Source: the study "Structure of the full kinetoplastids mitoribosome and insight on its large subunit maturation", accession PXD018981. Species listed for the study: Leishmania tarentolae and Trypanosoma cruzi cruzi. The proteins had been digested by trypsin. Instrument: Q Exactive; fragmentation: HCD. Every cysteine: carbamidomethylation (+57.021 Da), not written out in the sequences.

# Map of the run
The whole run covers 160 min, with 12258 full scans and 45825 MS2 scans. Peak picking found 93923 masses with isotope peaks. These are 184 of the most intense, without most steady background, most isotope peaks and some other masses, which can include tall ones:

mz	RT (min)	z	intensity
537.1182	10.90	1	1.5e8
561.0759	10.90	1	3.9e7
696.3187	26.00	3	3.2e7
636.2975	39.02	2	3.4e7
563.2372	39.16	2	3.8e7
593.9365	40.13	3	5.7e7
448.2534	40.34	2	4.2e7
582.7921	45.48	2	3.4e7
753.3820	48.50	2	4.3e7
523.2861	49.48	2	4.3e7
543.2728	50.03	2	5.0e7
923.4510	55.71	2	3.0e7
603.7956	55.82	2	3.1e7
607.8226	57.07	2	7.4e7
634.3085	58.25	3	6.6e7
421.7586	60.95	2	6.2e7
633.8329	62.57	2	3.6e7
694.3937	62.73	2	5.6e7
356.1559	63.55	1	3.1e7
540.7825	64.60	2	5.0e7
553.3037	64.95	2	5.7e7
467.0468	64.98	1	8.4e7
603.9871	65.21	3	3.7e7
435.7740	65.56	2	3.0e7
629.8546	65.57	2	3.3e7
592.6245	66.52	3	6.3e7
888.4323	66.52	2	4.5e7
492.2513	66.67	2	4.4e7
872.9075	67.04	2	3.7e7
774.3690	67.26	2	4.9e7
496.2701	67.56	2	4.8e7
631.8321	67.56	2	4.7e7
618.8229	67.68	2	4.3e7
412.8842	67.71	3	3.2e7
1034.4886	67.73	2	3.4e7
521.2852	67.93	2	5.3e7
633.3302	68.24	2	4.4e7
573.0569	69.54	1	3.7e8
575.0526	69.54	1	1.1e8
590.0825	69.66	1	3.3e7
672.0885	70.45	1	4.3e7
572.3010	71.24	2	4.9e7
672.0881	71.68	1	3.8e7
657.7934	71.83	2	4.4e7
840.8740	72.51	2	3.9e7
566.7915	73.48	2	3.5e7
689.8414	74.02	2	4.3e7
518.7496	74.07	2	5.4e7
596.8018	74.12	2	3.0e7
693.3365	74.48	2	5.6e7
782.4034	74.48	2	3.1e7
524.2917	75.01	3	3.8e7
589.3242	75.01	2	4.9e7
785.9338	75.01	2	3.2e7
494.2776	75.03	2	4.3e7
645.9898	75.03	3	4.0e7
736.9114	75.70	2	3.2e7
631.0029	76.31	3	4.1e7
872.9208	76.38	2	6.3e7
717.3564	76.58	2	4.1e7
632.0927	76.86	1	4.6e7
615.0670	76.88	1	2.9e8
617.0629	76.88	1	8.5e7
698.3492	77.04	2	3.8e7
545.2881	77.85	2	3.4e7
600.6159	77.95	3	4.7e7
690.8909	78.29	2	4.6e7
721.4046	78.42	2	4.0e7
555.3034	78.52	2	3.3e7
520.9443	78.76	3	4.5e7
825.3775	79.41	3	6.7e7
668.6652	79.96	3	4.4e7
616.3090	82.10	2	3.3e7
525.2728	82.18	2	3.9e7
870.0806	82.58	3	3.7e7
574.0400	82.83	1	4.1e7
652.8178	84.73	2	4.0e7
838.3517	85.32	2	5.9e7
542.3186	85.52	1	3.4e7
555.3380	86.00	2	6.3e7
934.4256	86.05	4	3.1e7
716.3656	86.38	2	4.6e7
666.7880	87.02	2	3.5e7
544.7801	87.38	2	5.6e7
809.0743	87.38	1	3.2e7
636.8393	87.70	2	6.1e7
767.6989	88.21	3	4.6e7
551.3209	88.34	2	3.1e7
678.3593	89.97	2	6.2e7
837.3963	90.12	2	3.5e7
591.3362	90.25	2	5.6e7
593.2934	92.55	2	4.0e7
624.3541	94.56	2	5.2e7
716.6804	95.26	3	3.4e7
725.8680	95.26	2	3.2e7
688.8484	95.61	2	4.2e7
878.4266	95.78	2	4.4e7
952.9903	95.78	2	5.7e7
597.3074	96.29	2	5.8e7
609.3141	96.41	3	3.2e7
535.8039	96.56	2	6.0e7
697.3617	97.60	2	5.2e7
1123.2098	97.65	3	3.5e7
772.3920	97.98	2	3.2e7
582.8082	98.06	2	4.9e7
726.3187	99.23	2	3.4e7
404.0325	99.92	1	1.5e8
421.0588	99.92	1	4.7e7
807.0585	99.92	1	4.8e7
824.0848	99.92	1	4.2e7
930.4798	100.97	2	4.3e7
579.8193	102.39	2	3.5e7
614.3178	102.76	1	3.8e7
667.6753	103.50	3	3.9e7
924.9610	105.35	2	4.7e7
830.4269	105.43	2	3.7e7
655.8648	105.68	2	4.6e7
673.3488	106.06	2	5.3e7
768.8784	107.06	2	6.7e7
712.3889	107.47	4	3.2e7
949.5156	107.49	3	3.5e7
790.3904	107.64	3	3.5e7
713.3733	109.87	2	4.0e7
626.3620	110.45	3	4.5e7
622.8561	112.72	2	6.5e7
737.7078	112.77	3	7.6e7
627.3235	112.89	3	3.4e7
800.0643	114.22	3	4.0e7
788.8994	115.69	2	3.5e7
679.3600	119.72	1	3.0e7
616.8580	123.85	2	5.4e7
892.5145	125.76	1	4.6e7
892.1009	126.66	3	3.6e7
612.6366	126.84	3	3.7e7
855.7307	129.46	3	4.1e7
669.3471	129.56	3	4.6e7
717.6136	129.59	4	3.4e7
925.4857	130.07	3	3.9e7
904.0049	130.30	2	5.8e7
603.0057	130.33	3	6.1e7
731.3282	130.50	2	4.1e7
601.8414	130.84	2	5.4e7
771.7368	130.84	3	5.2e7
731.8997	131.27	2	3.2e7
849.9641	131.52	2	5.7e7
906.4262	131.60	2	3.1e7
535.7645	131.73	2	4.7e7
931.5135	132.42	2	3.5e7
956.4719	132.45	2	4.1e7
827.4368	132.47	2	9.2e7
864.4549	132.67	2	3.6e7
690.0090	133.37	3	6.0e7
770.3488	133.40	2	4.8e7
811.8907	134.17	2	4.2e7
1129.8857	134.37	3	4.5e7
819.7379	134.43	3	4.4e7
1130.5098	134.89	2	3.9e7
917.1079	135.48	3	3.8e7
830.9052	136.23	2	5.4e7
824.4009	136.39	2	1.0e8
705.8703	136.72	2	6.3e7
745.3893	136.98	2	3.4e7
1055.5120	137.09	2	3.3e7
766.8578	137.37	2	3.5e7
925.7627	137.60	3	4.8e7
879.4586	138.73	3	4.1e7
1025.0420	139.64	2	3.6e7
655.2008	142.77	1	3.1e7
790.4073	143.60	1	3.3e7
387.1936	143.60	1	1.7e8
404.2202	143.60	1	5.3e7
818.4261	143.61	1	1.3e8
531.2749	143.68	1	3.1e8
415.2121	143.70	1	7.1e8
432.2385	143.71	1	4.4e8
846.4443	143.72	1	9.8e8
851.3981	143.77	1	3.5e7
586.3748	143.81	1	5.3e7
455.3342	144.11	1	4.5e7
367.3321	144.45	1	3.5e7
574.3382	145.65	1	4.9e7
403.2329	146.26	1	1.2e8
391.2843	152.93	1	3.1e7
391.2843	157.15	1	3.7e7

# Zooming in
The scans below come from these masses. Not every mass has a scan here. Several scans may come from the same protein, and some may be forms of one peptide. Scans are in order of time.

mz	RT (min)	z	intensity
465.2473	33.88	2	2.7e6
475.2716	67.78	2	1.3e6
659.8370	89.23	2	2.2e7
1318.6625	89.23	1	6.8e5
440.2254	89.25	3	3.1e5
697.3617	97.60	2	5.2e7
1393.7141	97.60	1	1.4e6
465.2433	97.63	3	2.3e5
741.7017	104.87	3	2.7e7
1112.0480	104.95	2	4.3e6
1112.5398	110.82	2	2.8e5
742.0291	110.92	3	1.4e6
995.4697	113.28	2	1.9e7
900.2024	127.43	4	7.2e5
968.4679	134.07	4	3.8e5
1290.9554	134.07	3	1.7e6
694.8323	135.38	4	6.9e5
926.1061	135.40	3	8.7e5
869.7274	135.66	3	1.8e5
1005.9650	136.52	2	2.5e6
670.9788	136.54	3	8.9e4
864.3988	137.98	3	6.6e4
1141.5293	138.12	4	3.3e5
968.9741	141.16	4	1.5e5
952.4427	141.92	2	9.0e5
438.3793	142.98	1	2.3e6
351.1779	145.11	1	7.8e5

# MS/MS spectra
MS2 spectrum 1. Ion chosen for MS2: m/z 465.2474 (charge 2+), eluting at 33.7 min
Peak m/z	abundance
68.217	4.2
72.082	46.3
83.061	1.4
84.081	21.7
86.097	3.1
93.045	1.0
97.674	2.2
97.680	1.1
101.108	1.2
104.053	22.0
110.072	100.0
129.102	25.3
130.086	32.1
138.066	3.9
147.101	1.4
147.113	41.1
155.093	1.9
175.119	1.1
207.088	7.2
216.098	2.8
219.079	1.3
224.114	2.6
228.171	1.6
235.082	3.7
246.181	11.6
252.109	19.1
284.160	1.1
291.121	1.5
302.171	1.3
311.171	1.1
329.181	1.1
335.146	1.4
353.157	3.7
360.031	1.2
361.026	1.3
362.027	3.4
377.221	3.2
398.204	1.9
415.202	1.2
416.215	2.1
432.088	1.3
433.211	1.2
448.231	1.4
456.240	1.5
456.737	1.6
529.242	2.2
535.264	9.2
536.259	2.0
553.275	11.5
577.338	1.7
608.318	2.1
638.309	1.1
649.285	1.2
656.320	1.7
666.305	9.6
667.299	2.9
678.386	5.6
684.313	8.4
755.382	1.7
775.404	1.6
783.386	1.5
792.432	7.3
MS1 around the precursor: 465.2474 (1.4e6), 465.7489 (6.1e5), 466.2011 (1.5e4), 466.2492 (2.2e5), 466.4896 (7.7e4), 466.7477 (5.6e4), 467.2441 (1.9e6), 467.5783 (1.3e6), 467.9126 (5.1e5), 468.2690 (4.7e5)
Matched peaks:
imm V	72.082
imm K-NH3	84.081
imm L/I	86.097
imm K	101.108
imm M	104.053
imm H	110.072
y1-H2O	129.102
y1-NH3	130.086
y1	147.113
internal NT	216.098
internal SM	219.079
a2	224.114
y2-H2O	228.171
b2-NH3	235.082
y2	246.181
b2	252.109
internal TLS-H2O	284.160
internal TLS	302.171
internal NTL-H2O	311.171
internal NTL	329.181
b3-H2O	335.146
b3	353.157
y3	377.221
internal NTLS	416.215
internal TLSM	433.211
b4-H2O	448.231
parent-H2O^2	456.240
parent-NH3^2	456.737
b5-H2O	535.264
b5	553.275
y5	577.338
a6	656.320
b6-H2O	666.305
y6	678.386
b6	684.313
a7	755.382
y7-NH3	775.404
b7	783.386
y7	792.432
Proposed peptide: HNTLSMVK
Confidence: high
Source protein: Uncharacterized protein (LtaPh_2209500, A0A640KGX4)

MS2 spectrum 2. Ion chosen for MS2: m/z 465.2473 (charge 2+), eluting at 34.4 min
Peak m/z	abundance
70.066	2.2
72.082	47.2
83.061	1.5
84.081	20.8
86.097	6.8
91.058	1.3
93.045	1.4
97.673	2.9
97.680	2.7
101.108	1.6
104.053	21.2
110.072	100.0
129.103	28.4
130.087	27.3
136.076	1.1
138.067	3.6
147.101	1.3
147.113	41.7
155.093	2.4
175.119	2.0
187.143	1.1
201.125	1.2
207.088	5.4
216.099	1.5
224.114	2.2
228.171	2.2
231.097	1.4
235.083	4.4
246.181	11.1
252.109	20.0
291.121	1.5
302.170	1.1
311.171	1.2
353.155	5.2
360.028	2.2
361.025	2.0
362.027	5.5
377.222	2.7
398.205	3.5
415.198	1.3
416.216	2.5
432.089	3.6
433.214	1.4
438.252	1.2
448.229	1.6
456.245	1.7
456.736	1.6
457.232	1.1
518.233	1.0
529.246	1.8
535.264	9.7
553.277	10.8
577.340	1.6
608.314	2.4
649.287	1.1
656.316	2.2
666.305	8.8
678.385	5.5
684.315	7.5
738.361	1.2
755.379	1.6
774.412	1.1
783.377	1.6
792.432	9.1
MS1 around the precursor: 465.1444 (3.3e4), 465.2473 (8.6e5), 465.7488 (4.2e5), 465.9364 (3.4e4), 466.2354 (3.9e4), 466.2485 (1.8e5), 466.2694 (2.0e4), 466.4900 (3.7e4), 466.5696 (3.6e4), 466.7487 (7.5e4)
The same precursor as scan 1. Recurring here: that scan's b6, b7, y1, y2, y3, y5, y6 and y7.
Matched peaks:
imm V	72.082
imm K-NH3	84.081
imm L/I	86.097
imm K	101.108
imm M	104.053
imm H	110.072
y1-H2O	129.103
y1-NH3	130.087
y1	147.113
internal LS	201.125
internal NT	216.099
a2	224.114
y2-H2O	228.171
b2-NH3	235.083
y2	246.181
b2	252.109
internal TLS	302.170
b3	353.155
y3	377.222
internal NTLS	416.216
internal TLSM	433.214
b4-H2O	448.229
parent-H2O^2	456.245
parent-NH3^2	456.736
b5-H2O	535.264
b5	553.277
y5	577.340
a6	656.316
b6-H2O	666.305
y6	678.385
b6	684.315
y7-H2O	774.412
b7	783.377
y7	792.432
Proposed peptide: HNTLSMVK
Confidence: high
Source protein: Uncharacterized protein (LtaPh_2209500, A0A640KGX4)

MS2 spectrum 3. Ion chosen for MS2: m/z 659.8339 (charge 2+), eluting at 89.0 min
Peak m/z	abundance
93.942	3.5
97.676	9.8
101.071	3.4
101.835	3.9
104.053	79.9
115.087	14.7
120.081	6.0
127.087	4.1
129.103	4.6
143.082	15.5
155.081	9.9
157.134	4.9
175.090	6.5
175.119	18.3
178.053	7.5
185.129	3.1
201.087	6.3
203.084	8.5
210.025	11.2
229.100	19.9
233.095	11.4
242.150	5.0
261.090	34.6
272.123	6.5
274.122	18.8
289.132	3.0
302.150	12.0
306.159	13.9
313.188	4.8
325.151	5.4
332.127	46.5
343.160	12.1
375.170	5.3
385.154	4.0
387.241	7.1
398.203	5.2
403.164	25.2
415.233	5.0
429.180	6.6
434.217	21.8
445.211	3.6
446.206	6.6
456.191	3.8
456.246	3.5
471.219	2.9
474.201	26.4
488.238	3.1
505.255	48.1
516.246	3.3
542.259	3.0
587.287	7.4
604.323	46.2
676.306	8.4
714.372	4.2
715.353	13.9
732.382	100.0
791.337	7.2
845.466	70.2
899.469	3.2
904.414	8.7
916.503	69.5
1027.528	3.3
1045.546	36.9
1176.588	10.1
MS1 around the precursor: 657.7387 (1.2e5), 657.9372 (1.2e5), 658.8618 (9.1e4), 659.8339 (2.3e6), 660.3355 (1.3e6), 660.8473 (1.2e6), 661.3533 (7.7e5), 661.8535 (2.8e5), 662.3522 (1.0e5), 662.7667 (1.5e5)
Matched peaks:
imm Q	101.071
imm M	104.053
a2	115.087
b2	143.082
internal AI-CO	157.134
internal AM-CO	175.090
y1	175.119
internal AI	185.129
internal EA	201.087
internal AM	203.084
internal ME-CO	233.095
internal IQ	242.150
internal ME	261.090
b3	274.122
y2-NH3	289.132
y2	306.159
internal AIQ	313.188
internal AME	332.127
a4	375.170
b4-H2O	385.154
b4	403.164
y3	434.217
internal MEAI	445.211
a5	446.206
b5-H2O	456.191
b5	474.201
y4	505.255
b6	587.287
y5	604.323
y6	732.382
y7	845.466
y8-NH3	899.469
y8	916.503
y9-H2O	1027.528
y9	1045.546
y10	1176.588
Proposed peptide: AAMEAIQVAQMR
Confidence: high
Source protein: Uncharacterized protein (LtaPh_2209500, A0A640KGX4)

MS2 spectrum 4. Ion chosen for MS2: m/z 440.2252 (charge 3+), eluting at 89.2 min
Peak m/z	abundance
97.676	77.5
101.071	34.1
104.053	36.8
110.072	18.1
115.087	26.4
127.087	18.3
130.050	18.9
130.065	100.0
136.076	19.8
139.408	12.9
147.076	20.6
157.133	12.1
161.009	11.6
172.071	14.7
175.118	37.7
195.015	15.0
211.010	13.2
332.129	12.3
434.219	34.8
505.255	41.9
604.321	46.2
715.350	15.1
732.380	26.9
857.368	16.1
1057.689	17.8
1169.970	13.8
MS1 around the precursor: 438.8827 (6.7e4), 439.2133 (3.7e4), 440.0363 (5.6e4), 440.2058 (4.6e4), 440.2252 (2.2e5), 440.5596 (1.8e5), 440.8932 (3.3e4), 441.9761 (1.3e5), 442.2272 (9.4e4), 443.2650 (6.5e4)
Same neutral mass as scan 3, in a different charge state and at about the same time. Shared peaks include scan 3's y1, y3, y4, y5 and y6.
Matched peaks:
imm Q	101.071
imm M	104.053
a2	115.087
y1	175.118
internal AME	332.129
y3	434.219
y4	505.255
y5	604.321
b7	715.350
y6	732.380
Proposed peptide: AAMEAIQVAQMR
Confidence: fairly high
Source protein: Uncharacterized protein (LtaPh_2209500, A0A640KGX4)

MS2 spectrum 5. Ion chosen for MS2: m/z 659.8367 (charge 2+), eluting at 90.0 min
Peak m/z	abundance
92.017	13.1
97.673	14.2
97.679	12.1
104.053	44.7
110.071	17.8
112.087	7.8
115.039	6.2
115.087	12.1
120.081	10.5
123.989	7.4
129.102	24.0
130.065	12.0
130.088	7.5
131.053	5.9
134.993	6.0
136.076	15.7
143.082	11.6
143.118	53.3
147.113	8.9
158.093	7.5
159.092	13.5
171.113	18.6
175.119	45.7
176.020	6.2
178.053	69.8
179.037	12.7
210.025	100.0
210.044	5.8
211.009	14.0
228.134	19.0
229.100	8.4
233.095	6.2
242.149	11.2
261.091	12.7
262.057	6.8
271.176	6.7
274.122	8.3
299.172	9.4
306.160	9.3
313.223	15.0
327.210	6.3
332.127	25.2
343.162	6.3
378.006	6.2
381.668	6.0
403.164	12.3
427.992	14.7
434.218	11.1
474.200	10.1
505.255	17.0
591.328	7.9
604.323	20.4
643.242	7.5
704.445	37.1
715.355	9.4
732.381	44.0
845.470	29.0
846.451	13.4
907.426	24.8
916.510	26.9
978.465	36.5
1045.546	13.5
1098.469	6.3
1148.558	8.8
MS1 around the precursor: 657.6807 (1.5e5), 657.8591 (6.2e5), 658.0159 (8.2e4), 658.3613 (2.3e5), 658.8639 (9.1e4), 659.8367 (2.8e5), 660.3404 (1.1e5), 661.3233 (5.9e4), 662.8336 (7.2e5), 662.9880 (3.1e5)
The same neutral mass as scan 4, in a different charge state. Recurring here: scan 4's y1, y3, y4, y5 and y6.
Matched peaks:
imm M	104.053
imm R-NH3	112.087
a2	115.087
b2	143.082
y1-NH3	158.093
y1	175.119
b3	274.122
internal QVA	299.172
y2	306.160
internal AME	332.127
b4	403.164
y3	434.218
b5	474.200
y4	505.255
y5	604.323
y6	732.381
y7	845.470
y8	916.510
y9	1045.546
Proposed peptide: AAMEAIQVAQMR
Confidence: high
Source protein: Uncharacterized protein (LtaPh_2209500, A0A640KGX4)
Looks chimeric with: GIGIASNDVSMVR [z=2] - b2 171.113, b3 228.134, y5 591.328, y8 907.426, y9 978.465

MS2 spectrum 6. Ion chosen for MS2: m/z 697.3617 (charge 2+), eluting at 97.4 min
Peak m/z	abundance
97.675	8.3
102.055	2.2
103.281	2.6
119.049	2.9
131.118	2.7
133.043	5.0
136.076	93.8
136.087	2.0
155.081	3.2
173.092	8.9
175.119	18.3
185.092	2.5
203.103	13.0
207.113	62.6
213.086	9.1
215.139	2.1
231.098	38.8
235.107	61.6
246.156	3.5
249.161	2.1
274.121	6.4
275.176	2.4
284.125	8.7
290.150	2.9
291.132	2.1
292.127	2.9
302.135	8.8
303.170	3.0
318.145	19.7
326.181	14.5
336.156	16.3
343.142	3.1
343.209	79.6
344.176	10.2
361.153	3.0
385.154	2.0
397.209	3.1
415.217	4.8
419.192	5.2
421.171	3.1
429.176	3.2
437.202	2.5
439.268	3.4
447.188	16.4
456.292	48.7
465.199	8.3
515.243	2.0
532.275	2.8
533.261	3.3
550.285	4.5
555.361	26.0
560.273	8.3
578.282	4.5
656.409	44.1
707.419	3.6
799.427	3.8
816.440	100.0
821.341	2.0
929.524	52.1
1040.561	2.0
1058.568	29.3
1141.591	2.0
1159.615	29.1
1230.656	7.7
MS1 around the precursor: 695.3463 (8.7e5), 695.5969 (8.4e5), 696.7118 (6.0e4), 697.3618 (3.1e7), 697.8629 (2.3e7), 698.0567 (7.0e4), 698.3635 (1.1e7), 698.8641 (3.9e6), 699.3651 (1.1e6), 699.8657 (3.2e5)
Matched peaks:
imm E	102.055
imm C(cam)	133.043
imm Y	136.076
internal AT-H2O	155.081
internal AT	173.092
y1	175.119
internal TE-CO	203.103
a2	207.113
internal TE-H2O	213.086
internal TE	231.098
b2	235.107
y2	246.156
internal LC	274.121
internal ATE-H2O	284.125
internal ATE	302.135
b3-H2O	318.145
y3-NH3	326.181
b3	336.156
internal CTV-H2O	343.142
y3	343.209
internal CTV	361.153
internal ATEL	415.217
a4	437.202
y4-NH3	439.268
b4-H2O	447.188
y4	456.292
b4	465.199
a5	550.285
y5	555.361
b5-H2O	560.273
b5	578.282
y6	656.409
y7	816.440
y8	929.524
y9-H2O	1040.561
y9	1058.568
y10	1159.615
y11	1230.656
Proposed peptide: YATELCTVLPAR
Confidence: high
Source protein: Uncharacterized protein (LtaPh_2209500, A0A640KGX4)

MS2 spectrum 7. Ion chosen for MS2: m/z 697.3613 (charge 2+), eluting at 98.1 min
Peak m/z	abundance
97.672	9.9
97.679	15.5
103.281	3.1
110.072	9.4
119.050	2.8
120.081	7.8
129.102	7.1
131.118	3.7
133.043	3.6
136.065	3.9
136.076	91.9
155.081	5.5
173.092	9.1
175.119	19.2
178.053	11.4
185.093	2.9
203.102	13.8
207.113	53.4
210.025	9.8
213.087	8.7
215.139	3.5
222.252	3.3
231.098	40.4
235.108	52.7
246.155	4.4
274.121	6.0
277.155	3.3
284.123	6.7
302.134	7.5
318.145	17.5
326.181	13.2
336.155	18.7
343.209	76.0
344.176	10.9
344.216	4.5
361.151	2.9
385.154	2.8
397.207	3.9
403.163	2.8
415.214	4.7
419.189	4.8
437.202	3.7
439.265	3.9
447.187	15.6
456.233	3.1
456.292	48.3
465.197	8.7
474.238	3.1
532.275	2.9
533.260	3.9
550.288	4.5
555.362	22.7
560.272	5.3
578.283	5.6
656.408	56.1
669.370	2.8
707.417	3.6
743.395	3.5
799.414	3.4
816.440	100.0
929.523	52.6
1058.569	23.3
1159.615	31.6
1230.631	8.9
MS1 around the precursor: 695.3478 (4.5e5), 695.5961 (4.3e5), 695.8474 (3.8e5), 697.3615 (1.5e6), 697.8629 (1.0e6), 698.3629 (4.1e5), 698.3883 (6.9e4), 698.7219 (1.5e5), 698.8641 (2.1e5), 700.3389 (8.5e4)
The same precursor as scan 6. Recurring here: that scan's y3, y4, y5, y6, y7, y8, y9 and y10.
Matched peaks:
imm C(cam)	133.043
imm Y	136.076
internal AT-H2O	155.081
internal AT	173.092
y1	175.119
internal TE-CO	203.102
a2	207.113
internal TE-H2O	213.087
internal TE	231.098
b2	235.108
y2	246.155
internal LC	274.121
internal ATE-H2O	284.123
internal ATE	302.134
b3-H2O	318.145
y3-NH3	326.181
b3	336.155
y3	343.209
internal CTV	361.151
internal ELC-H2O	385.154
internal ELC	403.163
a4	437.202
y4-NH3	439.265
b4-H2O	447.187
y4	456.292
b4	465.197
internal LCTV	474.238
a5	550.288
y5	555.362
b5-H2O	560.272
b5	578.283
y6	656.408
y7-NH3	799.414
y7	816.440
y8	929.523
y9	1058.569
y10	1159.615
Proposed peptide: YATELCTVLPAR
Confidence: high
Source protein: Uncharacterized protein (LtaPh_2209500, A0A640KGX4)

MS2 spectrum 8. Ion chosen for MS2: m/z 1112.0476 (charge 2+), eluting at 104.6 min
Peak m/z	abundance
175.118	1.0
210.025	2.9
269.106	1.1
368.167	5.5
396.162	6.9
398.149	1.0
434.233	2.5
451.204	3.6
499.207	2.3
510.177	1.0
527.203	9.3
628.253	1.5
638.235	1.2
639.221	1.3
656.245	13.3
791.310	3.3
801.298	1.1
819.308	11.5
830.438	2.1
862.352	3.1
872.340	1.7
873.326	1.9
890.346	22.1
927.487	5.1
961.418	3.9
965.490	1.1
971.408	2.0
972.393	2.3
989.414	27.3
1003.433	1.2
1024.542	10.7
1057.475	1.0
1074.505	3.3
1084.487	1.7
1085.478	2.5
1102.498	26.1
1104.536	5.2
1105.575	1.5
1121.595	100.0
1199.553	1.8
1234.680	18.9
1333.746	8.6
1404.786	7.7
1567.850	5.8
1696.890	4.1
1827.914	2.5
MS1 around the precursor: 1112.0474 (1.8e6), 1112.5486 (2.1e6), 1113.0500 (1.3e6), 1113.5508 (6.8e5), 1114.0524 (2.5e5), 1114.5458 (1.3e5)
Matched peaks:
y1	175.118
internal HM	269.106
a4	368.167
b4	396.162
internal HME	398.149
y4	434.233
a5	499.207
b5-NH3	510.177
b5	527.203
a6	628.253
b6-H2O	638.235
b6-NH3	639.221
b6	656.245
a7	791.310
b7-H2O	801.298
b7	819.308
y8	830.438
a8	862.352
b8-H2O	872.340
b8-NH3	873.326
b8	890.346
y9	927.487
a9	961.418
b9-H2O	971.408
b9-NH3	972.393
b9	989.414
y10	1024.542
a10	1074.505
b10-H2O	1084.487
b10-NH3	1085.478
b10	1102.498
y11	1121.595
b11	1199.553
y12	1234.680
y13	1333.746
y14	1404.786
y15	1567.850
y16	1696.890
Proposed peptide: GSNHMEYAVLPPPPGLEATSR
Confidence: high
Source protein: Uncharacterized protein (LtaPh_2209500, A0A640KGX4)

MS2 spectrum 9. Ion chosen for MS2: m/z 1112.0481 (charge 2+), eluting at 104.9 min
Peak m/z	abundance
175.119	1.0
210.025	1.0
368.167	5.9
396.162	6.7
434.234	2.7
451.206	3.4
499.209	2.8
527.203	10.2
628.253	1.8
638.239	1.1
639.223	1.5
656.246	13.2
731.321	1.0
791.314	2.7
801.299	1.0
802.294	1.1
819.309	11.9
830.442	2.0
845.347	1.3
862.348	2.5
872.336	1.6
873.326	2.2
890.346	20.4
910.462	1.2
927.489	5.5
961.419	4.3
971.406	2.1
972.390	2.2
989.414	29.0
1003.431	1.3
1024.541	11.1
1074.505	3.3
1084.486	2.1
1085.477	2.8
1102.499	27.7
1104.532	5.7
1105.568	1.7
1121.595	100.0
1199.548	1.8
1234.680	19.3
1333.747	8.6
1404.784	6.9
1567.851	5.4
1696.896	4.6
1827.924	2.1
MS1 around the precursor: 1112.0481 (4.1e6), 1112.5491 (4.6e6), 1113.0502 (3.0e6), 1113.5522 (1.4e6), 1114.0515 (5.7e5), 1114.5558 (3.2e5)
The same precursor as scan 8 and at about the same time. Shared peaks include that scan's y9, y10, y11, y12, y13, y14, y15 and y16.
Matched peaks:
y1	175.119
a4	368.167
b4	396.162
y4	434.234
a5	499.209
b5	527.203
a6	628.253
b6-H2O	638.239
b6-NH3	639.223
b6	656.246
a7	791.314
b7-H2O	801.299
b7	819.309
y8	830.442
a8	862.348
b8-H2O	872.336
b8-NH3	873.326
b8	890.346
y9-NH3	910.462
y9	927.489
a9	961.419
b9-H2O	971.406
b9-NH3	972.390
b9	989.414
y10	1024.541
a10	1074.505
b10-H2O	1084.486
b10-NH3	1085.477
b10	1102.499
y11	1121.595
b11	1199.548
y12	1234.680
y13	1333.747
y14	1404.784
y15	1567.851
y16	1696.896
y17	1827.924
Proposed peptide: GSNHMEYAVLPPPPGLEATSR
Confidence: high
Source protein: Uncharacterized protein (LtaPh_2209500, A0A640KGX4)

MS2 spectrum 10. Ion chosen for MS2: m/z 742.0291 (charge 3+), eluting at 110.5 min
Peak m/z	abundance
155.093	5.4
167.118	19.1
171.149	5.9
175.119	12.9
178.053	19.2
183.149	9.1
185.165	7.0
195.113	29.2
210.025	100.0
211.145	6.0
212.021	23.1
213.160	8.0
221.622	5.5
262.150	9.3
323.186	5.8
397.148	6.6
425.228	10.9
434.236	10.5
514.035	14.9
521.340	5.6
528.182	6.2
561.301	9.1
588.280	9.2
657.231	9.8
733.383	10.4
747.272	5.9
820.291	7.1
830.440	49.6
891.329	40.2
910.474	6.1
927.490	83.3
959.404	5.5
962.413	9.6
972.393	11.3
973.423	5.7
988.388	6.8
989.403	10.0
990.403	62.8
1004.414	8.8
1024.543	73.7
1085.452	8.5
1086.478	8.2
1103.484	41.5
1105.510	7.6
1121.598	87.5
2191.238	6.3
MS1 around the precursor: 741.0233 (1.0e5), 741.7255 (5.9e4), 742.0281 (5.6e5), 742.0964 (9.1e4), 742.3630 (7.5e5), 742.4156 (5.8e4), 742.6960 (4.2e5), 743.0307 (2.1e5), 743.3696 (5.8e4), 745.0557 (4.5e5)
Against scan 9, the neutral mass is about 0.98 Da heavier. Shared peaks include scan 9's y1, y4, y8, y9, y10 and y11. Moved by the same mass: scan 9's b4 to 397.148, b5 to 528.182, b6 to 657.231, b7 to 820.291, b8 to 891.329.
Matched peaks:
internal PP-CO	167.118
y1	175.119
internal LP-CO	183.149
internal VL-CO	185.165
internal PP	195.113
internal LP	211.145
internal VL	213.160
y2	262.150
b4	397.148
y4	434.236
b5	528.182
y11^2	561.301
b6	657.231
y7	733.383
b7	820.291
y8	830.440
b8	891.329
y9-NH3	910.474
y9	927.490
b9-H2O	972.393
b9	990.403
y10	1024.543
b10	1103.484
y11	1121.598
Proposed peptide: GSN[Deamidated]HMEYAVLPPPPGLEATSR
Confidence: fairly high
Source protein: Uncharacterized protein (LtaPh_2209500, A0A640KGX4)

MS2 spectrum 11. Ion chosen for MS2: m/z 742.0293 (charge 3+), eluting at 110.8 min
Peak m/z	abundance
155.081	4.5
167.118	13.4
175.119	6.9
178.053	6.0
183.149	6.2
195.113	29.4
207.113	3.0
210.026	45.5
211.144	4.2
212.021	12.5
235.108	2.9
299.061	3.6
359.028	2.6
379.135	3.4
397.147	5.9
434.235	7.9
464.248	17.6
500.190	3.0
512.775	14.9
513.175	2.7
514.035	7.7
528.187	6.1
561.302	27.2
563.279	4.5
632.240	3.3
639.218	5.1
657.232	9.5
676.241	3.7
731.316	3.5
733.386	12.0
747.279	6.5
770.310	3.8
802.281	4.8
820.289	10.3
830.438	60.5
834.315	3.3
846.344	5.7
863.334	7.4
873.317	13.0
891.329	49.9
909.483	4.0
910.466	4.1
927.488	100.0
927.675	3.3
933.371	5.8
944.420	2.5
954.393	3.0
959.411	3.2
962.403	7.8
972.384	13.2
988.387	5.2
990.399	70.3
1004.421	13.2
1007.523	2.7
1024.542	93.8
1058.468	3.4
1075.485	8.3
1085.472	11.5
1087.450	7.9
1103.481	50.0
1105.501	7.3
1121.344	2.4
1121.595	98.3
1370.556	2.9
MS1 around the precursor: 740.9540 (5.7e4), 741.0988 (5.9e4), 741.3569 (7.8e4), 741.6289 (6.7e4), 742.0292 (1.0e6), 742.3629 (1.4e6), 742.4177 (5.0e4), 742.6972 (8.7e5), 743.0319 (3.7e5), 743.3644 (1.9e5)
The same precursor as scan 10 and at about the same time. Recurring here: that scan's y1, y4, y7, y8, y9, y10, y11 and y11^2.
Matched peaks:
internal PG	155.081
internal PP-CO	167.118
y1	175.119
internal LP-CO	183.149
internal PP	195.113
internal YA-CO	207.113
internal LP	211.144
internal YA	235.108
b4-H2O	379.135
b4	397.147
y4	434.235
y9^2	464.248
a5	500.190
y10^2	512.775
internal N[Deamidated]HME	513.175
b5	528.187
y11^2	561.302
y5	563.279
b6-H2O	639.218
b6	657.232
y7	733.386
b7-H2O	802.281
b7	820.289
y8	830.438
a8	863.334
b8-H2O	873.317
b8	891.329
y9-H2O	909.483
y9-NH3	910.466
y9	927.488
a9	962.403
b9-H2O	972.384
b9	990.399
y10-NH3	1007.523
y10	1024.542
a10	1075.485
b10-H2O	1085.472
b10	1103.481
y11	1121.595
Proposed peptide: GSN[Deamidated]HMEYAVLPPPPGLEATSR
Confidence: fairly high
Source protein: Uncharacterized protein (LtaPh_2209500, A0A640KGX4)

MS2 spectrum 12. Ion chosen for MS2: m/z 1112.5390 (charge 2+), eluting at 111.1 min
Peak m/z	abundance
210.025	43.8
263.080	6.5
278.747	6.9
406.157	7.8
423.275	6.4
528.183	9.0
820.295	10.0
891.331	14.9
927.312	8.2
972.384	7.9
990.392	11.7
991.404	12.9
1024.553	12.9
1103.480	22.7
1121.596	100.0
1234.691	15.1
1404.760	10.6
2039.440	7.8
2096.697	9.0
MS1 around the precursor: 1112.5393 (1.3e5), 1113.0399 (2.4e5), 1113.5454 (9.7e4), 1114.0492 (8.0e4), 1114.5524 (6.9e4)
Same neutral mass as scan 10, in a different charge state. The peaks in common include scan 10's b5, b7, b8, b9, b10, y10 and y11.
Matched peaks:
b5	528.183
b7	820.295
b8	891.331
b9-H2O	972.384
b9	990.392
b9 M+1	991.404
y10	1024.553
b10	1103.480
y11	1121.596
y12	1234.691
y14	1404.760
Proposed peptide: GSN[Deamidated]HMEYAVLPPPPGLEATSR
Confidence: medium
Source protein: Uncharacterized protein (LtaPh_2209500, A0A640KGX4), if the peptide is right

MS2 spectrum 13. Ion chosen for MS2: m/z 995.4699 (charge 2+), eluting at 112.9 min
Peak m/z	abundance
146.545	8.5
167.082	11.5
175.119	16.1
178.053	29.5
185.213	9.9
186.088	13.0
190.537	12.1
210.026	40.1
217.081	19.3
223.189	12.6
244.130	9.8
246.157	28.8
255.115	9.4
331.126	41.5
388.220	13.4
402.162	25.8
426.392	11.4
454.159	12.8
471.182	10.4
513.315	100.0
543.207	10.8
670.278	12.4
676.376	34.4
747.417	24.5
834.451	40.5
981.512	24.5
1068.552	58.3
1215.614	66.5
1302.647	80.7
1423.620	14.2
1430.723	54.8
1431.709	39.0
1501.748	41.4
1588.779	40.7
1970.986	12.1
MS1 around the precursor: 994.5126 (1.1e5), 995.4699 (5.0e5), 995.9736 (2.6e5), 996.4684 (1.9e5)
Matched peaks:
y1	175.119
internal NA	186.088
b2	217.081
y2	246.157
b3	331.126
b4	402.162
b5-H2O	471.182
y5	513.315
b6-NH3	543.207
b7-H2O	670.278
y6	676.376
y7	747.417
y8	834.451
y9	981.512
y10	1068.552
y11	1215.614
y12	1302.647
y13	1430.723
y14	1501.748
y15	1588.779
Proposed peptide: TDNASAQSFSFSAYPAVAR
Confidence: high
Source protein: Uncharacterized protein (LtaPh_2209500, A0A640KGX4)

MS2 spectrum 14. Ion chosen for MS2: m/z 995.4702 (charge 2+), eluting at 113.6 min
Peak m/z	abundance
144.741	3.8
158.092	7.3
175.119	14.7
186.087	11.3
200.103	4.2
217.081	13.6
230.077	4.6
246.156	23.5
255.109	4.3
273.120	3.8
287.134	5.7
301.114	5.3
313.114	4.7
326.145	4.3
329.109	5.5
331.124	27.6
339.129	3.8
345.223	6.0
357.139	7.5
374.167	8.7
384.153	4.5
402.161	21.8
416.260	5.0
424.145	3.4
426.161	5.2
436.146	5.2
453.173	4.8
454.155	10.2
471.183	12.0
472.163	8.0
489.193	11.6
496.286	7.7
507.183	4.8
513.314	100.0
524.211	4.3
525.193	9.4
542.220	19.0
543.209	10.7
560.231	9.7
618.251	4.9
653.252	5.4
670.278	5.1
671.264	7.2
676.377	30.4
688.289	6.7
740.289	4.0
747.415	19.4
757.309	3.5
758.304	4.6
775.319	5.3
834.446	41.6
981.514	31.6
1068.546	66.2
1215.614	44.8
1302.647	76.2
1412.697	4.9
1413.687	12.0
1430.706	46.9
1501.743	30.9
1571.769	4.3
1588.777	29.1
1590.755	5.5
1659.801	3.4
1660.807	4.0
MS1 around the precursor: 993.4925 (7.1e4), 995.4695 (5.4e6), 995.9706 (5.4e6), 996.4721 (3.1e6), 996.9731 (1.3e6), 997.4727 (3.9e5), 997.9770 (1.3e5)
Same precursor as scan 13. Recurring here: scan 13's y8, y9, y10, y11, y12, y13, y14 and y15.
Matched peaks:
y1-NH3	158.092
y1	175.119
internal NA	186.087
internal AQ	200.103
b2	217.081
internal DN	230.077
y2	246.156
internal NAS-H2O	255.109
internal NAS	273.120
internal SAQ	287.134
internal DNA	301.114
b3-H2O	313.114
b3	331.124
y3	345.223
a4	374.167
b4-H2O	384.153
b4	402.161
y4	416.260
b5-H2O	471.183
b5-NH3	472.163
b5	489.193
y5-NH3	496.286
y5	513.314
b6-H2O	542.220
b6-NH3	543.209
b6	560.231
b7-H2O	670.278
b7-NH3	671.264
y6	676.377
b7	688.289
y7	747.415
b8-H2O	757.309
b8	775.319
y8	834.446
y9	981.514
y10	1068.546
y11	1215.614
y12	1302.647
y13-H2O	1412.697
y13-NH3	1413.687
y13	1430.706
y14	1501.743
y15	1588.777
y16	1659.801
y16 M+1	1660.807
Proposed peptide: TDNASAQSFSFSAYPAVAR
Confidence: high
Source protein: Uncharacterized protein (LtaPh_2209500, A0A640KGX4)

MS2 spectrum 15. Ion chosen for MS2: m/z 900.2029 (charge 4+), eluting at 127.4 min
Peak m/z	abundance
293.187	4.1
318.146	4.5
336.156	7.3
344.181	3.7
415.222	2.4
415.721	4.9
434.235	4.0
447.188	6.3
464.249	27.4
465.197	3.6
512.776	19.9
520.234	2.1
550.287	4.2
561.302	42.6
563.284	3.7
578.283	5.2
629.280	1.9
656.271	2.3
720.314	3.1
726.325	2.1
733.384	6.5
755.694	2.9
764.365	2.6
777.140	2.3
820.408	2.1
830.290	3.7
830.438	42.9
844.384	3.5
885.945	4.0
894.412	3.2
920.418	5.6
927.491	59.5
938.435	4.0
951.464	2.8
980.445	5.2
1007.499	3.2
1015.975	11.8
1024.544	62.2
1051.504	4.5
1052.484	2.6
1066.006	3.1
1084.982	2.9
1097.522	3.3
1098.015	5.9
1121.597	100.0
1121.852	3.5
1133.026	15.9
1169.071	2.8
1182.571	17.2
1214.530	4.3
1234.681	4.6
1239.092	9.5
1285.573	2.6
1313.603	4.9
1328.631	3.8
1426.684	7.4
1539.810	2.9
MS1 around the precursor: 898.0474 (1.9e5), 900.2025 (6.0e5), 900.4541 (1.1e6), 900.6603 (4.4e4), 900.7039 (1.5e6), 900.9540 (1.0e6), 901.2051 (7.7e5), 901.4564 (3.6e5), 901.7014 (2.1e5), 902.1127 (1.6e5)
Relative to scan 9, this peptide measures about 1374.70 Da heavier. Recurring here: that scan's y4, y8, y9, y10, y11 and y12.
Matched peaks:
b3-H2O	318.146
b3	336.156
internal TEL	344.181
internal ATEL	415.222
y8^2	415.721
y4	434.235
b4-H2O	447.188
y9^2	464.249
b4	465.197
y10^2	512.776
a5	550.287
y11^2	561.302
y5	563.284
b5	578.283
y7	733.384
b20^3	755.694
y8	830.438
b16^2	885.945
b8-H2O	920.418
y9	927.491
b8	938.435
b17^2	951.464
y28^3	1007.499
b18^2	1015.975
y10	1024.544
b9	1051.504
b19^2	1097.522
b19^2 M+1	1098.015
y11	1121.597
b20^2	1133.026
b21^2	1182.571
y12	1234.681
b22^2	1239.092
Proposed peptide: YATELCTVLPARGSNHMEYAVLPPPPGLEATSR
Confidence: high
Source protein: Uncharacterized protein (LtaPh_2209500, A0A640KGX4)

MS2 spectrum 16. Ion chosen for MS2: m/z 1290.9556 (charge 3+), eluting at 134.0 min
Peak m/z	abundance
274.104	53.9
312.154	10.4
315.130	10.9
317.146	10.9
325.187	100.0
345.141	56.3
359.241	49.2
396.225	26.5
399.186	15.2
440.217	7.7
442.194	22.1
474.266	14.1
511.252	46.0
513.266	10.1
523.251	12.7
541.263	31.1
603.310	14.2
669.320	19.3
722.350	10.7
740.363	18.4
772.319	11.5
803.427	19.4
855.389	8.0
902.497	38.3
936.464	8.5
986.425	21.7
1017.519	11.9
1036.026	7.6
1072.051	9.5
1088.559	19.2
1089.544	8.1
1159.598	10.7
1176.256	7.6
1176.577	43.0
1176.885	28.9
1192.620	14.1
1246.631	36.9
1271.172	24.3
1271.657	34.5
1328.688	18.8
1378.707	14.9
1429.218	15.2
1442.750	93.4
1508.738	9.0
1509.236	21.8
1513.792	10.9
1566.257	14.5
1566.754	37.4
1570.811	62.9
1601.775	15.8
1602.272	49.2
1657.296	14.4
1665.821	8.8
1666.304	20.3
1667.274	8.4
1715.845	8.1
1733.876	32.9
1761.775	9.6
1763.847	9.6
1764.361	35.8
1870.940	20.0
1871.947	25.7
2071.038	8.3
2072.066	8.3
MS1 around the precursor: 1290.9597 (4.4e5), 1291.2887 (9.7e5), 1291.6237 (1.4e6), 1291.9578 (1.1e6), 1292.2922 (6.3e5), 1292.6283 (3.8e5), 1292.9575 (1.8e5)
Matched peaks:
b3	274.104
internal QAD	315.130
a4	317.146
internal PVQ	325.187
b4	345.141
y3	359.241
internal APVQ	396.225
b5	442.194
y4	474.266
internal PVQAD	511.252
a6	513.266
b6-H2O	523.251
b6	541.263
y5	603.310
b7	669.320
b8-H2O	722.350
b8	740.363
y7	803.427
b9	855.389
y8	902.497
y9	1017.519
y20^2	1036.026
y10	1088.559
y11	1159.598
y12	1246.631
y14	1442.750
y30^2	1508.738
y30^2 M+1	1509.236
y15	1513.792
y31^2	1566.257
y31^2 M+1	1566.754
y16	1570.811
y32^2	1601.775
y32^2 M+1	1602.272
y33-NH3^2	1657.296
y33^2	1665.821
y17-H2O	1715.845
y17	1733.876
y35^2	1763.847
y35^2 M+1	1764.361
y18	1870.940
y18 M+1	1871.947
y20	2071.038
Proposed peptide: DTGAPVQADCTVDGTGALASLHYGAPVSAADVTVEDALR
Confidence: high
Source protein: Uncharacterized protein (LtaPh_2209500, A0A640KGX4)

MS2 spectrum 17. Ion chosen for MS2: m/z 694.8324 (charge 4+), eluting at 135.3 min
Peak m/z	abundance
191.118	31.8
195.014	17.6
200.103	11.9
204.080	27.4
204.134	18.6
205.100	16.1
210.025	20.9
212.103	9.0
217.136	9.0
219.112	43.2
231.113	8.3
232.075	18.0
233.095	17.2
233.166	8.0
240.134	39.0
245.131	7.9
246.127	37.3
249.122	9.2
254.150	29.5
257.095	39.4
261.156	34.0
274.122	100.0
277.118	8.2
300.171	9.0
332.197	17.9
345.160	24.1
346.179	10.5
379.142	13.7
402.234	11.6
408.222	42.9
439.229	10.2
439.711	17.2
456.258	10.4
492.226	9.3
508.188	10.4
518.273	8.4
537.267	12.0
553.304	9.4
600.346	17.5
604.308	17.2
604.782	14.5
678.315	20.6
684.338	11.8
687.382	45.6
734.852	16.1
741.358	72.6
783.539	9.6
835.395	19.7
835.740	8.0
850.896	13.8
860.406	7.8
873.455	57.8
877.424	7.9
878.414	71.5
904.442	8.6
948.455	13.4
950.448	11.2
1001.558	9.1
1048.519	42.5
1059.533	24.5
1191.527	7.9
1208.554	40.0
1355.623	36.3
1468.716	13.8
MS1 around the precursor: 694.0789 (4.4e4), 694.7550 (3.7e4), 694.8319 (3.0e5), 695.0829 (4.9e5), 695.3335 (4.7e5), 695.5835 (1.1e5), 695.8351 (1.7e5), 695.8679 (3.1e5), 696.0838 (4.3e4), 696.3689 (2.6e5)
Matched peaks:
internal AF-CO	191.118
internal QA	200.103
internal CA-CO	204.080
y2	204.134
internal TM-CO	205.100
internal ML-CO	217.136
internal AF	219.112
internal CA	232.075
internal TM	233.095
internal ML	245.131
a2	246.127
internal FE-CO	249.122
y3	261.156
b2	274.122
internal FE	277.118
b3	345.160
internal TML	346.179
internal CAF	379.142
y4	408.222
y8^2	439.711
internal KQAQ	456.258
b4	492.226
internal CAFE	508.188
y5	537.267
y11^2	604.782
y12^2	678.315
y6	684.338
y13^2	734.852
y7	741.358
y15^2	850.896
b7-NH3	860.406
b7	877.424
y8	878.414
b8	948.455
y17^2	950.448
y10	1048.519
y11-NH3	1191.527
y11	1208.554
y12	1355.623
y13	1468.716
Proposed peptide: LCAFEKQAQTMLFCGIHGFEFGGK
Confidence: high
Source protein: Uncharacterized protein (LtaPh_2209500, A0A640KGX4)

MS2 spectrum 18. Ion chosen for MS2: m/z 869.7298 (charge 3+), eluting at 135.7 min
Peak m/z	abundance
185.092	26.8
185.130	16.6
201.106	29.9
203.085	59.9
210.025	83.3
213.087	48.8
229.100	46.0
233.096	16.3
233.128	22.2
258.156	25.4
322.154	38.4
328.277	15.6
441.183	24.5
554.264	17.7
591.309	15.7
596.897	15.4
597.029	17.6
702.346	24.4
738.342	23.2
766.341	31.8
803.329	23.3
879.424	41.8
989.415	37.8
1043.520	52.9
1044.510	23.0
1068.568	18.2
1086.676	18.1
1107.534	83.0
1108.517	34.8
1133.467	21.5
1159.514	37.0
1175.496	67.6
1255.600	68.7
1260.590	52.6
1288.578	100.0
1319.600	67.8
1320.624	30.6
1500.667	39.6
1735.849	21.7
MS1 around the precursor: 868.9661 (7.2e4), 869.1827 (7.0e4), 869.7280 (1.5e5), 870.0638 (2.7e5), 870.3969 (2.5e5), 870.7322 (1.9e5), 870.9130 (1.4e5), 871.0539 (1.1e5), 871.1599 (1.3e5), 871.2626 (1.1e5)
Matched peaks:
internal PD-CO	185.092
internal PM-CO	201.106
b2	203.085
internal PD	213.087
internal PM	229.100
y2-CH4SO	258.156
y2	322.154
internal PDPM	441.183
y9^2	554.264
y6-CH4SO	702.346
y6	766.341
b7	803.329
y7	879.424
b8	989.415
y9-CH4SO	1043.520
b9	1175.496
y11-CH4SO	1255.600
a10	1260.590
b10	1288.578
y11	1319.600
b12	1500.667
Proposed peptide: AMAEERDWWLPDPMLEVTDM[Oxidation]R
Confidence: fairly high
Source protein: Uncharacterized protein (LtaPh_2209500, A0A640KGX4)

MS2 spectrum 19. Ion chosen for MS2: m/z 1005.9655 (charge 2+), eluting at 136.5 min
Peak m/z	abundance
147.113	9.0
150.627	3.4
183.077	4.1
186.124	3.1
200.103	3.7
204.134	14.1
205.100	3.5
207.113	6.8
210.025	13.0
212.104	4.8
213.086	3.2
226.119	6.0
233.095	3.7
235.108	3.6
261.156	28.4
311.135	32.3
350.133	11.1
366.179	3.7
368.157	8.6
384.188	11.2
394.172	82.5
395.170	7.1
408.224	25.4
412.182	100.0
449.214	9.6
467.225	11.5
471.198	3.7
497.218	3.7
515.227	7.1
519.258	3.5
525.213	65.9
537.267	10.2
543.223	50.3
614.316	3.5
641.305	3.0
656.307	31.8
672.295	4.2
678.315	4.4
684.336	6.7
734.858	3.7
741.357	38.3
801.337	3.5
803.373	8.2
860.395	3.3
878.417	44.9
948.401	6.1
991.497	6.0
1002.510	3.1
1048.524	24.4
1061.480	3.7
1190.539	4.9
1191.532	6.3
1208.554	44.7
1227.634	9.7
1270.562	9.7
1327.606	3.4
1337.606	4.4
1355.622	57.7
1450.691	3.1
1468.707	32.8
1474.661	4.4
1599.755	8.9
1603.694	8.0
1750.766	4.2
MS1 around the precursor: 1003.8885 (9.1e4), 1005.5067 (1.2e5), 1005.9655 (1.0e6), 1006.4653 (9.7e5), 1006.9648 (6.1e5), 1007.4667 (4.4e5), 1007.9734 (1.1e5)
Against scan 17, this peptide measures about 765.38 Da lighter. The peaks in common include that scan's y7, y8, y10, y11, y12, y12^2, y13 and y13^2. Shifted by that mass: that scan's b8 to 183.077 (b2 here).
Matched peaks:
y1	147.113
b2	183.077
y2-H2O	186.124
internal AQ	200.103
y2	204.134
internal TM-CO	205.100
internal TM	233.095
y3	261.156
b3	311.135
a4	384.188
b4-H2O	394.172
y4	408.224
b4	412.182
internal HGFE	471.198
a5	515.227
y5-H2O	519.258
b5-H2O	525.213
y5	537.267
b5	543.223
b6	656.307
y12^2	678.315
y6	684.336
y13^2	734.858
y7	741.357
b7	803.373
y8	878.417
y9	991.497
y10	1048.524
y11-H2O	1190.539
y11-NH3	1191.532
y11	1208.554
b11	1270.562
y12-H2O	1337.606
y12	1355.622
y13-H2O	1450.691
y13	1468.707
b13	1474.661
y14	1599.755
b14	1603.694
b15	1750.766
Proposed peptide: [Gln->pyro-Glu]-QAQTMLFCGIHGFEFGGK
Confidence: high
Source protein: Uncharacterized protein (LtaPh_2209500, A0A640KGX4)

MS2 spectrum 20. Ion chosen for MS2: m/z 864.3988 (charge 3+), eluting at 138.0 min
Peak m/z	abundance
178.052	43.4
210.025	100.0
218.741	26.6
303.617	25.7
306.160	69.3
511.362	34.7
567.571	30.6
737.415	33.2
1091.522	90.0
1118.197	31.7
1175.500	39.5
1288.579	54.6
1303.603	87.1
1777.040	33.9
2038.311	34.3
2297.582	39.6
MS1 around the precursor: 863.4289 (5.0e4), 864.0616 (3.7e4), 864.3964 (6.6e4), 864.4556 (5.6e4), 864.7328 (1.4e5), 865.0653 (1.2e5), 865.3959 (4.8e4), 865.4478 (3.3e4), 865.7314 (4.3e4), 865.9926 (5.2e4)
Compared with scan 18, this peptide measures about 15.99 Da lighter. Shared peaks include scan 18's b9 and b10. Shifted by that mass: that scan's y2 to 306.160, y11 to 1303.603.
Matched peaks:
y2	306.160
y9	1091.522
b9	1175.500
b10	1288.579
y11	1303.603
Proposed peptide: AMAEERDWWLPDPMLEVTDMR
Confidence: low
Source protein: Uncharacterized protein (LtaPh_2209500, A0A640KGX4), if the peptide is right

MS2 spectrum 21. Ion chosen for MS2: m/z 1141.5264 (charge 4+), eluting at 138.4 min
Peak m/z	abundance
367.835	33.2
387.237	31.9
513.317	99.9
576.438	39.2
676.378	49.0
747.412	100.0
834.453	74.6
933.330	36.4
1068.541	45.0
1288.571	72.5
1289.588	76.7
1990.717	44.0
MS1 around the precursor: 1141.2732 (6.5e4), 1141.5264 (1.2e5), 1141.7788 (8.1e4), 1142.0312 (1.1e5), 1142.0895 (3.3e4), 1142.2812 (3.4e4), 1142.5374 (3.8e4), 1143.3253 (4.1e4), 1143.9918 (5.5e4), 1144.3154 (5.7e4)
Matched peaks:
y5	513.317
y6	676.378
y7	747.412
y8	834.453
y10	1068.541
b10	1288.571
Proposed peptide: AMAEERDWWLPDPMLEVTDMRTDNASAQSFSFSAYPAVAR at M+1
Confidence: low
Other candidates: AMAEERDWWLPDPMLEVTDMRTDN[Deamidated]ASAQSFSFSAYPAVAR - very low
A deamidated peptide is hard to tell from a heavier isotope of the unmodified one.
Source protein: Uncharacterized protein (LtaPh_2209500, A0A640KGX4), if the peptide is right

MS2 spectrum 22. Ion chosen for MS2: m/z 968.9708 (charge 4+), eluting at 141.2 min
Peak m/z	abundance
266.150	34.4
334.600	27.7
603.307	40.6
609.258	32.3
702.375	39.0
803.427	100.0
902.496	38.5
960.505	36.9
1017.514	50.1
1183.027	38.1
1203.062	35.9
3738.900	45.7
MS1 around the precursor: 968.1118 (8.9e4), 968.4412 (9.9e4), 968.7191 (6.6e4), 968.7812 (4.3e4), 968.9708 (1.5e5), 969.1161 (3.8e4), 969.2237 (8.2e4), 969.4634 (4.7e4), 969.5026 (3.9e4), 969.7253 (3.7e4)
Matched peaks:
y5	603.307
y6	702.375
y7	803.427
y8	902.496
y9	1017.514
Proposed peptide: DTGAPVQADCTVDGTGALASLHYGAPVSAADVTVEDALR at M+2
Confidence: low
Source protein: Uncharacterized protein (LtaPh_2209500, A0A640KGX4), if the peptide is right

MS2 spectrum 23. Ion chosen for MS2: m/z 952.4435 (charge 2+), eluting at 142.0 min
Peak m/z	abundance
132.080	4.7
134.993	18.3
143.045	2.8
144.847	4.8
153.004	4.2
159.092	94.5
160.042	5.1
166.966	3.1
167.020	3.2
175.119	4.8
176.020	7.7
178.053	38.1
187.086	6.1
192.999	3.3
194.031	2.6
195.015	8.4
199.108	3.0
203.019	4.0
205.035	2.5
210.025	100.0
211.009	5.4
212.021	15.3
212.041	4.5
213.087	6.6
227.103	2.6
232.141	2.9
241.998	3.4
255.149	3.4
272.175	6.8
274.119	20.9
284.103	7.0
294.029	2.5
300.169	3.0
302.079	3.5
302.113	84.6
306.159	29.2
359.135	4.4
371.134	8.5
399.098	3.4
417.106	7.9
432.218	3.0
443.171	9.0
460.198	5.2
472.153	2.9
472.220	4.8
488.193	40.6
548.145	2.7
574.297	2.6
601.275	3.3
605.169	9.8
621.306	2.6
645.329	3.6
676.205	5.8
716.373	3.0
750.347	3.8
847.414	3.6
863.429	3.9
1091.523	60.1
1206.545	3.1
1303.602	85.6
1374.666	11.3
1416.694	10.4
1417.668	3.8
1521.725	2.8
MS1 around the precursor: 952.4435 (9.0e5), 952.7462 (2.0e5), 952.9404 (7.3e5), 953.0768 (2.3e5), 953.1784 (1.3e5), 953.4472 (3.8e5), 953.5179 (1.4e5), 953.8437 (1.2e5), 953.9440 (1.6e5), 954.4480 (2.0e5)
Matched peaks:
imm W	159.092
y1	175.119
internal PD	213.087
internal WL-CO	272.175
a2	274.119
b2-H2O	284.103
internal WL	300.169
b2	302.113
y2	306.159
y7^2	432.218
a3	460.198
b3	488.193
b4	601.275
y5	621.306
y6	750.347
y7	863.429
y9	1091.523
y10	1206.545
y11	1303.602
y12	1416.694
Proposed peptide: DWWLPDPMLEVTDMR
Confidence: high
Source protein: Uncharacterized protein (LtaPh_2209500, A0A640KGX4)

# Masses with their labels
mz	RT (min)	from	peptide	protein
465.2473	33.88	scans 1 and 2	HNTLSMVK	Uncharacterized protein (A0A640KGX4)
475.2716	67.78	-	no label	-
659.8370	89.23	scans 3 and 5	AAMEAIQVAQMR	Uncharacterized protein (A0A640KGX4)
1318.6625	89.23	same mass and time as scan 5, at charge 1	AAMEAIQVAQMR	Uncharacterized protein (A0A640KGX4)
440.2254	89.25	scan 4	AAMEAIQVAQMR	Uncharacterized protein (A0A640KGX4)
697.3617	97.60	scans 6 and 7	YATELCTVLPAR	Uncharacterized protein (A0A640KGX4)
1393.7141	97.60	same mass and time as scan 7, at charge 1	YATELCTVLPAR	Uncharacterized protein (A0A640KGX4)
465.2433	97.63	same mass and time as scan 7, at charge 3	YATELCTVLPAR	Uncharacterized protein (A0A640KGX4)
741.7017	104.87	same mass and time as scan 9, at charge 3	GSNHMEYAVLPPPPGLEATSR	Uncharacterized protein (A0A640KGX4)
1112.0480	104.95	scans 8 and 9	GSNHMEYAVLPPPPGLEATSR	Uncharacterized protein (A0A640KGX4)
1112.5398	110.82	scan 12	GSN[Deamidated]HMEYAVLPPPPGLEATSR (uncertain)	Uncharacterized protein (A0A640KGX4), if the peptide is right
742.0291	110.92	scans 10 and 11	GSN[Deamidated]HMEYAVLPPPPGLEATSR	Uncharacterized protein (A0A640KGX4)
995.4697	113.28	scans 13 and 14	TDNASAQSFSFSAYPAVAR	Uncharacterized protein (A0A640KGX4)
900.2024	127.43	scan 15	YATELCTVLPARGSNHMEYAVLPPPPGLEATSR	Uncharacterized protein (A0A640KGX4)
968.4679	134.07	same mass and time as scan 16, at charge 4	DTGAPVQADCTVDGTGALASLHYGAPVSAADVTVEDALR	Uncharacterized protein (A0A640KGX4)
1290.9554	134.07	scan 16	DTGAPVQADCTVDGTGALASLHYGAPVSAADVTVEDALR	Uncharacterized protein (A0A640KGX4)
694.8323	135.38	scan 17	LCAFEKQAQTMLFCGIHGFEFGGK	Uncharacterized protein (A0A640KGX4)
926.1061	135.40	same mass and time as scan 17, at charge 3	LCAFEKQAQTMLFCGIHGFEFGGK	Uncharacterized protein (A0A640KGX4)
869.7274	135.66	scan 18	AMAEERDWWLPDPMLEVTDM[Oxidation]R	Uncharacterized protein (A0A640KGX4)
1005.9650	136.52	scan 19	[Gln->pyro-Glu]-QAQTMLFCGIHGFEFGGK	Uncharacterized protein (A0A640KGX4)
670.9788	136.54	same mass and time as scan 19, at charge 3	[Gln->pyro-Glu]-QAQTMLFCGIHGFEFGGK	Uncharacterized protein (A0A640KGX4)
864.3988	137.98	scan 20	AMAEERDWWLPDPMLEVTDMR (uncertain)	Uncharacterized protein (A0A640KGX4), if the peptide is right
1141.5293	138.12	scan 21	AMAEERDWWLPDPMLEVTDMRTDNASAQSFSFSAYPAVAR at M+1 (only a guess)	Uncharacterized protein (A0A640KGX4), if the peptide is right
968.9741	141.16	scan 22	DTGAPVQADCTVDGTGALASLHYGAPVSAADVTVEDALR at M+2 (uncertain)	Uncharacterized protein (A0A640KGX4), if the peptide is right
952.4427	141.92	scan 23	DWWLPDPMLEVTDMR	Uncharacterized protein (A0A640KGX4)
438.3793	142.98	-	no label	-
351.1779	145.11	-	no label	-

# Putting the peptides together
- Scans 1, 2, 3, 4, 5, 6, 7, 8, 9, 10, 11, 13, 14, 15, 16, 17, 18, 19 and 23: 11 peptides of Uncharacterized protein (LtaPh_2209500, A0A640KGX4). These scans cover residues 971-1126 of its 1214 residues. Scans 12, 20, 21 and 22 may belong here too.